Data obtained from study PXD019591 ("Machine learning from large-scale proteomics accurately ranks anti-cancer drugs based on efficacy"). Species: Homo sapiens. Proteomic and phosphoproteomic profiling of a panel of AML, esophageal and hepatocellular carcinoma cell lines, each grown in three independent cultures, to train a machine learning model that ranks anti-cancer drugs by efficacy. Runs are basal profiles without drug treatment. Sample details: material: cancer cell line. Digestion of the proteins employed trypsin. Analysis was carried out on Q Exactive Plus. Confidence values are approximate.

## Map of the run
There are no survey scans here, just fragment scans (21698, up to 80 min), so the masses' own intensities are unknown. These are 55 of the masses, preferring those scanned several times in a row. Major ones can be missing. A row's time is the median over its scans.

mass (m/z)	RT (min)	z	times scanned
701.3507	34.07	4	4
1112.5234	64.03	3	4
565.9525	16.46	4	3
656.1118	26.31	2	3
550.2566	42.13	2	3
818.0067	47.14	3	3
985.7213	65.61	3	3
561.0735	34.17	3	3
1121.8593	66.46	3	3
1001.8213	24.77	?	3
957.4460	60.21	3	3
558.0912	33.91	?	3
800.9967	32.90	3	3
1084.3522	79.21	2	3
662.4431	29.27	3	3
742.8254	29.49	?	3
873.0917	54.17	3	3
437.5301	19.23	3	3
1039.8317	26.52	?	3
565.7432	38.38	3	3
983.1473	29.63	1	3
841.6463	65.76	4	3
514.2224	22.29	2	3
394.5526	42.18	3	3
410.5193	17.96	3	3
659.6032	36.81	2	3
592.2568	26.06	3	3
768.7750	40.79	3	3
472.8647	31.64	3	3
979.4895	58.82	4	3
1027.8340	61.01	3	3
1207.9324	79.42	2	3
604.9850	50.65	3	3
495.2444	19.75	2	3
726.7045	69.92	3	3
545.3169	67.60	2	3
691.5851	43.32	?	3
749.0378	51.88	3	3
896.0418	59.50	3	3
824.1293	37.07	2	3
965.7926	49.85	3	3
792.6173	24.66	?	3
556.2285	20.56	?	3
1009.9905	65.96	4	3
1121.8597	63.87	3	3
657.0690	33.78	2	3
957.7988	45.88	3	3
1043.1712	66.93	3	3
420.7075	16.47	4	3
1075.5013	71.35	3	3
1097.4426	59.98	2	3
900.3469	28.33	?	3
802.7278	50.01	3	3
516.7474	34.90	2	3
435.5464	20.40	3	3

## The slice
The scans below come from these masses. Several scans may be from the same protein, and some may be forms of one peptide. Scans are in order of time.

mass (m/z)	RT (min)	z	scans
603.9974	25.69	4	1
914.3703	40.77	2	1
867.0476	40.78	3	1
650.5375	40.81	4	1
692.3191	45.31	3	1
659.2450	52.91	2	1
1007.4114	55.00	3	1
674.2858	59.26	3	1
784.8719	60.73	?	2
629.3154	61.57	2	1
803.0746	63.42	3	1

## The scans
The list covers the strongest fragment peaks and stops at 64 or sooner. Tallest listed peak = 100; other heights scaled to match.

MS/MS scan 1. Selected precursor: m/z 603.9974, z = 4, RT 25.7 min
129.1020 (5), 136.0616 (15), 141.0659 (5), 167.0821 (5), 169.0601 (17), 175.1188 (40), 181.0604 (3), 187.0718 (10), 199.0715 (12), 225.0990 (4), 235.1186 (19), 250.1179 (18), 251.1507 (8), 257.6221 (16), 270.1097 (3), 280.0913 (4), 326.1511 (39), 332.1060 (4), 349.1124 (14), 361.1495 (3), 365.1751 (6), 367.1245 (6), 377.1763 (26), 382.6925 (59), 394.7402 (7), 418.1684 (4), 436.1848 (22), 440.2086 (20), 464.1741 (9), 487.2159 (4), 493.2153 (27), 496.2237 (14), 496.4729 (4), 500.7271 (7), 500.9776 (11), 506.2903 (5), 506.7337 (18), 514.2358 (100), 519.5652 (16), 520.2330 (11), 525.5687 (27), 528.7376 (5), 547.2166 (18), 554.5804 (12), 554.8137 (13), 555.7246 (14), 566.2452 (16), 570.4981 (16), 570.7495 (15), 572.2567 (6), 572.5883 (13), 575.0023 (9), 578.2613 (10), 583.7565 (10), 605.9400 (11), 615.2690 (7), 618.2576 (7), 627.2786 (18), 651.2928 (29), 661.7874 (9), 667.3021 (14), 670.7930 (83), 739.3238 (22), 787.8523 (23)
Fragment assignments: 175.1188 y1 +R; 377.1763 y3 +SD; 514.2358 y4 +H; 257.6221 y4 2+; 651.2928 y5 +H; 326.1511 y5 2+; 382.6925 y6 2+ +L; 440.2086 y7 2+ +D; 583.7565 y10 2+ +ATD; 627.2786 y11 2+ +S; 670.7930 y12 2+ +S; 739.3238 y13 2+ +H; 493.2153 y13 3+; 787.8523 y14 2+ +P; 525.5687 y14 3+; 554.5804 y15 3+ +S; 578.2613 y16 3+ +A; 187.0718 b2 +EG; 496.2237 y4-H2O; 661.7874 y12-H2O 2+; 169.0601 b2-H2O; 225.0990 internal HS; 235.1186 internal PH; 251.1507 internal LH; 332.1060 internal TDD
Interpretation: EGES(+79.97)PTASPHSSATDDLHHSDR
Match confidence: 0.70
Close rivals: EGESPTAS(+79.97)PHSSATDDLHHSDR (confidence 0.15); EGESPT(+79.97)ASPHSSATDDLHHSDR (confidence 0.10)
These differ only in where the modification sits.

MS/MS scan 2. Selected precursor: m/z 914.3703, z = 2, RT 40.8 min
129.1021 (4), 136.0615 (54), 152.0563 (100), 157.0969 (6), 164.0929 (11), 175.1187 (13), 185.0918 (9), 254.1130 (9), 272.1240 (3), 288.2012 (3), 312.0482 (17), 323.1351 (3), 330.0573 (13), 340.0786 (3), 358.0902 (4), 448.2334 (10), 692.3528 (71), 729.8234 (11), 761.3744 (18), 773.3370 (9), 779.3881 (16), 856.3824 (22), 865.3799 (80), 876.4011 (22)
Fragment assignments: 175.1187 y1 +R; 288.2012 y2 +L; 448.2334 y3 +C(+57.02); 692.3528 y5 +PF; 185.0918 b2 +SP; 272.1240 b3 +S; 761.3744 y6-H3PO4; 876.4011 y7-H3PO4; 729.8234 y12-H3PO4 2+; 773.3370 y13-H3PO4 2+; 254.1130 b3-H2O; 157.0969 a2; 865.3799 precursor-H3PO4 2+
Interpretation: SPSSQETHDS(+79.97)PFC(+57.02)LR
Match confidence: 0.95

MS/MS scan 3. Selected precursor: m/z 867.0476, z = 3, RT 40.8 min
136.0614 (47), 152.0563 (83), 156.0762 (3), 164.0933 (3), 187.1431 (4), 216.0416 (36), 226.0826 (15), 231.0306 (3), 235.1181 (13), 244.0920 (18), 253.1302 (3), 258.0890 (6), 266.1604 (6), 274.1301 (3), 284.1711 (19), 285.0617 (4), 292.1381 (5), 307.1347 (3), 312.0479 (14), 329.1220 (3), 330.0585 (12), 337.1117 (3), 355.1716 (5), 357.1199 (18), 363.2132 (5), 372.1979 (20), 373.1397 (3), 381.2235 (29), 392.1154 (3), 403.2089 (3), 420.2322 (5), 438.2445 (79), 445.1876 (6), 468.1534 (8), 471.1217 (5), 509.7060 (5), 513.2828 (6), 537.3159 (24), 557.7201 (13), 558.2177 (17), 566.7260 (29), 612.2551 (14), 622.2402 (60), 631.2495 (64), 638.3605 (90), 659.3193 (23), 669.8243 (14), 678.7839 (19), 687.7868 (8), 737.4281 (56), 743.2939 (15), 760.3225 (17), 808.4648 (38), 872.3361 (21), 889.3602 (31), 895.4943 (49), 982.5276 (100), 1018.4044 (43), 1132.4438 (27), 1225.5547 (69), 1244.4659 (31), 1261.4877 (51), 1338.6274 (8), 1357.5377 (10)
Fragment assignments: 284.1711 y2 +HK; 381.2235 y3 +P; 438.2445 y4 +G; 537.3159 y5 +V; 638.3605 y6 +T; 737.4281 y7 +V; 808.4648 y8 +A; 895.4943 y9 +S; 982.5276 y10 +S; 1225.5547 y11 +Y(+79.97); 669.8243 y12 2+ +L; 372.1979 b3 +QSR; 760.3225 b6 +PC(+57.02)M; 889.3602 b7 +E; 445.1876 b7 2+; 1018.4044 b8 +E; 509.7060 b8 2+; 1132.4438 b9 +N; 566.7260 b9 2+; 1261.4877 b10 +E; 631.2495 b10 2+; 687.7868 b11 2+ +L; 266.1604 y2-H2O; 363.2132 y3-H2O; 420.2322 y4-H2O; 355.1716 b3-NH3; 612.2551 b5-NH3; 743.2939 b6-NH3; 872.3361 b7-NH3; 557.7201 b9-H2O 2+; 558.2177 b9-NH3 2+; 1244.4659 b10-NH3; 622.2402 b10-H2O 2+; 1357.5377 b11-NH3; 678.7839 b11-H2O 2+; 226.0826 internal EN-H2O; 235.1181 internal PH; 244.0920 internal EN; 258.0890 internal PC(+57.02); 292.1381 internal GPH; 329.1220 internal LY(+79.97)-CO; 357.1199 internal LY(+79.97); 216.0416 Y(ph) immonium
Interpretation: QSRPC(+57.02)MEENELY(+79.97)SSAVTVGPHK
Match confidence: 0.98

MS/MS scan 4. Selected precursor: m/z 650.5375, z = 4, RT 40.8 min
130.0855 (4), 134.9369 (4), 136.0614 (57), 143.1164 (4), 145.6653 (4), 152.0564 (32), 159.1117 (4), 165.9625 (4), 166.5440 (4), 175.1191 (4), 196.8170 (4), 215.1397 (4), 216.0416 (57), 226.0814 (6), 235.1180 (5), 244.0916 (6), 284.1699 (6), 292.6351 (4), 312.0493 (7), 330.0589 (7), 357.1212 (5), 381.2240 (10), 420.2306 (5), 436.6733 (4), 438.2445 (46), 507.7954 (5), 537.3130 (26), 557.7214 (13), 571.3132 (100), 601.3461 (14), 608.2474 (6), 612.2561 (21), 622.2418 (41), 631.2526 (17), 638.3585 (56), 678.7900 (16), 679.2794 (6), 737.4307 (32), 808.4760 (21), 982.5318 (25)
Same neutral mass as scan 3, in a different charge state and at about the same time. A modification may sit on another residue here, which would move the fragments between the two sites. The peaks in common include that scan's y2, y3, y4, y5, y6, y7, y8 and y10.
Fragment assignments: 284.1699 y2 +HK; 381.2240 y3 +P; 438.2445 y4 +G; 537.3130 y5 +V; 638.3585 y6 +T; 737.4307 y7 +V; 808.4760 y8 +A; 982.5318 y10 +SS; 420.2306 y12 3+ +LY; 130.0855 y1-NH3; 557.7214 b9-H3PO4 2+; 622.2418 b10-H3PO4 2+; 678.7900 b11-H3PO4 2+; 226.0814 internal EN-H2O; 235.1180 internal PH; 244.0916 internal EN
Interpretation: QS(+79.97)RPC(+57.02)MEENELYSSAVTVGPHK
Match confidence: 0.85
Close rivals: QSRPC(+57.02)MEENELY(+79.97)SSAVTVGPHK (confidence 0.10)
These differ only in where the modification sits.

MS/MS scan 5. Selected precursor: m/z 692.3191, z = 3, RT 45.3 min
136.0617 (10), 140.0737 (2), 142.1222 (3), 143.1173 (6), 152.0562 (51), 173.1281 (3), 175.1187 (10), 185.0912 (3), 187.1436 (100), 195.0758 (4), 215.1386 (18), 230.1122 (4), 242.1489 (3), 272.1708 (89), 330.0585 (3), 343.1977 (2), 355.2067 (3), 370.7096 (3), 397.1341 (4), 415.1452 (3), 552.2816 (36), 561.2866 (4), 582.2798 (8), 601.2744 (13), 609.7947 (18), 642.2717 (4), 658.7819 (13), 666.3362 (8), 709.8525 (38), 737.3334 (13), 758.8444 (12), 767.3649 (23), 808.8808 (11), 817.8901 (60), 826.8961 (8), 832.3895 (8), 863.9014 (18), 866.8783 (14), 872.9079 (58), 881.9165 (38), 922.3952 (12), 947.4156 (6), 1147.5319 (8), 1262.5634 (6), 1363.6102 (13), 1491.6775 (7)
Fragment assignments: 175.1187 y1 +R; 272.1708 y2 +P; 737.3334 y5 +QRT(+79.97); 601.2744 y9 2+; 658.7819 y10 2+ +D; 758.8444 y12 2+ +SI; 866.8783 y14 2+ +TD; 215.1386 b2 +TL; 343.1977 b3 +Q; 355.2067 y3-H3PO4; 370.7096 y6-H3PO4 2+; 552.2816 y9-H3PO4 2+; 609.7947 y10-H3PO4 2+; 666.3362 y11-H3PO4 2+; 709.8525 y12-H3PO4 2+; 767.3649 y13-H3PO4 2+; 817.8901 y14-H3PO4 2+; 881.9165 y15-H3PO4 2+; 922.3952 y15-NH3 2+; 187.1436 a2; 230.1122 internal QT; 242.1489 internal LQ
Interpretation: TLQTDSIDSFETQRT(+79.97)PR
Match confidence: 0.95

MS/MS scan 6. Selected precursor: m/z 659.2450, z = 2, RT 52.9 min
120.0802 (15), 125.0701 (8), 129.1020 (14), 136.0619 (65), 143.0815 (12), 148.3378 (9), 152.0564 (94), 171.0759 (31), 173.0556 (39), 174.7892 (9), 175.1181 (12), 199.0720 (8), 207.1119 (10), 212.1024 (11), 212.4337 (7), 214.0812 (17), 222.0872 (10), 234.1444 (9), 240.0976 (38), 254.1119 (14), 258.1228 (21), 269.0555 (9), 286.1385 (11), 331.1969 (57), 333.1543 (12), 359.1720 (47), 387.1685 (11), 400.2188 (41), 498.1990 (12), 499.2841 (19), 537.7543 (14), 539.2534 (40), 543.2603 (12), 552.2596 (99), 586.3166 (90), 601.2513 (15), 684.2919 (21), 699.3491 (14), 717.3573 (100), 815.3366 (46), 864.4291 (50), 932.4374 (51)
Fragment assignments: 234.1444 y2 +SK; 331.1969 y3 +P; 498.1990 y4 +S(+79.97); 684.2919 y6 +SV; 815.3366 y7 +M; 269.0555 b2 +S(+79.97)T; 129.1020 y1-H2O; 400.2188 y4-H3PO4; 499.2841 y5-H3PO4; 586.3166 y6-H3PO4; 717.3573 y7-H3PO4; 864.4291 y8-H3PO4; 171.0759 b2-H3PO4; 120.0802 F immonium
Interpretation: S(+79.97)TSFMSVS(+79.97)PSK
Match confidence: 0.65
Close rivals: ST(+79.97)SFMSVS(+79.97)PSK (confidence 0.35)
These differ only in where the modification sits.

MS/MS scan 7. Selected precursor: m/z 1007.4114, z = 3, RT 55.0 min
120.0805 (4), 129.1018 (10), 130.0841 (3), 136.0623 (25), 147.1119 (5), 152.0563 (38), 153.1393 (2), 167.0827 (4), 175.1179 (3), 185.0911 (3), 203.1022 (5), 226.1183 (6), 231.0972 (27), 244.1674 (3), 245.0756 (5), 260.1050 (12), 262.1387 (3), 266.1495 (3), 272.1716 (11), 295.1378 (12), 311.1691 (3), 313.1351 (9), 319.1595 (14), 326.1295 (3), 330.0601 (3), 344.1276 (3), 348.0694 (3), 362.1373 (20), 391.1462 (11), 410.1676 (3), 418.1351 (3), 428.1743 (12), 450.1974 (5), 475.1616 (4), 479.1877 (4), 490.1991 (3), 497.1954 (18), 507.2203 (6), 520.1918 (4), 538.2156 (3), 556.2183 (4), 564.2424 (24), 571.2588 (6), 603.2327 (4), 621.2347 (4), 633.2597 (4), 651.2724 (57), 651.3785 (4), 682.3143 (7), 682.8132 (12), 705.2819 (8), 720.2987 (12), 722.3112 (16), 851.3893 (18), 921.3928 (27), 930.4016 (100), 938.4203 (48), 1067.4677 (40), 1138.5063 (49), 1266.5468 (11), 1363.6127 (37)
Fragment assignments: 147.1119 y1 +K; 262.1387 y2 +D; 319.1595 y3 +G; 450.1974 y4 +M; 507.2203 y5 +G; 564.2424 y6 +G; 651.2724 y7 +S; 851.3893 y9 +SI; 938.4203 y10 +S; 1067.4677 y11 +E; 1138.5063 y12 +A; 1266.5468 y14 +GA; 1363.6127 y15 +P; 682.3143 y15 2+; 231.0972 b2 +TE; 362.1373 b3 +M; 621.2347 b5 +MQ; 720.2987 b6 +V; 129.1018 y1-H2O; 130.0841 y1-NH3; 490.1991 y5-NH3; 633.2597 y7-H2O; 921.3928 y10-NH3; 930.4016 y20-H3PO4 2+; 344.1276 b3-H2O; 475.1616 b4-H2O; 603.2327 b5-H2O; 203.1022 a2; 167.0827 internal PS-H2O; 185.0911 internal PS; 226.1183 internal PGA; 245.0756 internal DE; 260.1050 internal MQ; 391.1462 internal MMQ; 428.1743 internal PSQD
Interpretation: TEMMQVDEVPSQDS(+79.97)PGAAESSISGGMGDK
Match confidence: 0.65
Close rivals: TEMMQVDEVPS(+79.97)QDSPGAAESSISGGMGDK (confidence 0.35)
These differ only in where the modification sits.

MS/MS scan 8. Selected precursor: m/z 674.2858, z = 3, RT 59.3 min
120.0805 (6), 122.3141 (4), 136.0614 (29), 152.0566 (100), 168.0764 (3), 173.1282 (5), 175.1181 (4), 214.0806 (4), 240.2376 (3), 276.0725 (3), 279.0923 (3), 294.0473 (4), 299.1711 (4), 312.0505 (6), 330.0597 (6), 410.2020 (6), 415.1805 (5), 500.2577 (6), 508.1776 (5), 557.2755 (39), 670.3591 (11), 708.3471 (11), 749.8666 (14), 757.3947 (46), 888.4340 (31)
Fragment assignments: 175.1181 y1 +R; 500.2577 y4 +THS; 557.2755 y5 +G; 670.3591 y6 +L; 757.3947 y7 +S; 888.4340 y8 +M; 708.3471 y13 2+; 749.8666 y14-H3PO4 2+; 214.0806 b3-H3PO4; 294.0473 b3-H2O; 508.1776 b5-H3PO4; 415.1805 internal PTES
Interpretation: S(+79.97)GSLT(+79.97)PTESIMSLGTHSR
Match confidence: 0.55
Close rivals: SGS(+79.97)LT(+79.97)PTESIMSLGTHSR (confidence 0.45)
These differ only in where the modification sits.

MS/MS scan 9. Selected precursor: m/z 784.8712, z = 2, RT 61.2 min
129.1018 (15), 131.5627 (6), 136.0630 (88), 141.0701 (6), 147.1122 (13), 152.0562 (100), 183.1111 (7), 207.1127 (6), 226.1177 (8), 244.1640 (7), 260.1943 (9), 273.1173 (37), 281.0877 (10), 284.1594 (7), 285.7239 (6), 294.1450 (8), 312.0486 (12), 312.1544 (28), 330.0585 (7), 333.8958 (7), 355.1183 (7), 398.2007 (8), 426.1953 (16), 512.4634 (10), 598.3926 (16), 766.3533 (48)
Fragment assignments: 147.1122 y1 +K; 260.1943 y2 +L; 598.3926 y5 +PQL; 312.1544 b3 +(-17.03)-QIS; 129.1018 y1-H2O; 207.1127 b2-H2O; 294.1450 b3-H2O; 284.1594 a3
Interpretation: (-17.03)-QISGQYSGS(+79.97)PQLLK
Match confidence: 0.45
Close rivals: (-17.03)-QISGQY(+79.97)SGSPQLLK (confidence 0.25); (-17.03)-QISGQYS(+79.97)GSPQLLK (confidence 0.20)
These differ only in where the modification sits.

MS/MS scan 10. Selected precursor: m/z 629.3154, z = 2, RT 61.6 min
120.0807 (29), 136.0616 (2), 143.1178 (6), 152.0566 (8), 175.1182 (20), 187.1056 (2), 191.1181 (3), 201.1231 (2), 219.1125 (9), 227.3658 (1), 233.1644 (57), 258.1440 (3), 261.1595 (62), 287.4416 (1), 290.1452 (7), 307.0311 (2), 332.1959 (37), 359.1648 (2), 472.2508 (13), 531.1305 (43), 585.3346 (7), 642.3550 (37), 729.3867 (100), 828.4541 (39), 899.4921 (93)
Fragment assignments: 175.1182 y1 +R; 290.1452 y2 +D; 261.1595 b2 +IF; 332.1959 b3 +A; 359.1648 y3-H3PO4; 472.2508 y4-H3PO4; 585.3346 y5-H3PO4; 642.3550 y6-H3PO4; 729.3867 y7-H3PO4; 828.4541 y8-H3PO4; 899.4921 y9-H3PO4; 233.1644 a2; 191.1181 internal FA-CO; 219.1125 internal FA; 258.1440 internal AVS; 120.0807 F immonium
Interpretation: IFAVSGLIS(+79.97)DR
Match confidence: 0.99

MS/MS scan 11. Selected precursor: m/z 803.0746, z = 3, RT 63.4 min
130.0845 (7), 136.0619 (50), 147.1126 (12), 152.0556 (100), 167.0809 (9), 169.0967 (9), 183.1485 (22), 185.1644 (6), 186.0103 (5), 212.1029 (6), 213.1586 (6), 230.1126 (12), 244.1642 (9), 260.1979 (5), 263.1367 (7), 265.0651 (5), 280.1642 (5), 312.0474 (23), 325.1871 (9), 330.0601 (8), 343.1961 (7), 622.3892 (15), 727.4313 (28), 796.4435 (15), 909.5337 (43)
Fragment assignments: 147.1126 y1 +K; 260.1979 y2 +L; 727.4313 y6; 230.1126 b2 +QT; 343.1961 b3 +L; 130.0845 y1-NH3; 909.5337 y8-H3PO4; 212.1029 b2-H2O; 325.1871 b3-H2O
Interpretation: QTLPISGSQTGSSGVIS(+79.97)PQELLK
Match confidence: 0.90

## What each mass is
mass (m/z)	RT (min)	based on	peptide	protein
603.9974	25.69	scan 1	EGES(+79.97)PTASPHSSATDDLHHSDR (site uncertain)	RNF220
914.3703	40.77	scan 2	SPSSQETHDS(+79.97)PFC(+57.02)LR	DEPTOR
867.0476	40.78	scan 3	QSRPC(+57.02)MEENELY(+79.97)SSAVTVGPHK	DOK2
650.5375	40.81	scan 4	QS(+79.97)RPC(+57.02)MEENELYSSAVTVGPHK (site uncertain)	DOK2
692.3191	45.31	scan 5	TLQTDSIDSFETQRT(+79.97)PR	RB1
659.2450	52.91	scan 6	S(+79.97)TSFMSVS(+79.97)PSK (site uncertain)	DEPTOR
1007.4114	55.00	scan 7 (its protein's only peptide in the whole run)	TEMMQVDEVPSQDS(+79.97)PGAAESSISGGMGDK (site uncertain)	ZBTB16 (rests on one peptide)
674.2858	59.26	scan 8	S(+79.97)GSLT(+79.97)PTESIMSLGTHSR (site uncertain)	TRAK1
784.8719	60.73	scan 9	(-17.03)-QISGQYSGS(+79.97)PQLLK (site uncertain)	DOCK7
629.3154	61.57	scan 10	IFAVSGLIS(+79.97)DR	RNF220
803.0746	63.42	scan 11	QTLPISGSQTGSSGVIS(+79.97)PQELLK	DCP1B

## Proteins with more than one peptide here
- Scans 1 and 10: 2 peptides of E3 ubiquitin-protein ligase RNF220 (RNF220, Q5VTB9). These scans cover residues 186-196 and 279-300 of its 566 residues.
- Scans 2 and 6: 2 peptides of DEP domain-containing mTOR-interacting protein (DEPTOR, Q8TB45). These scans cover residues 235-249 and 258-268 of its 409 residues.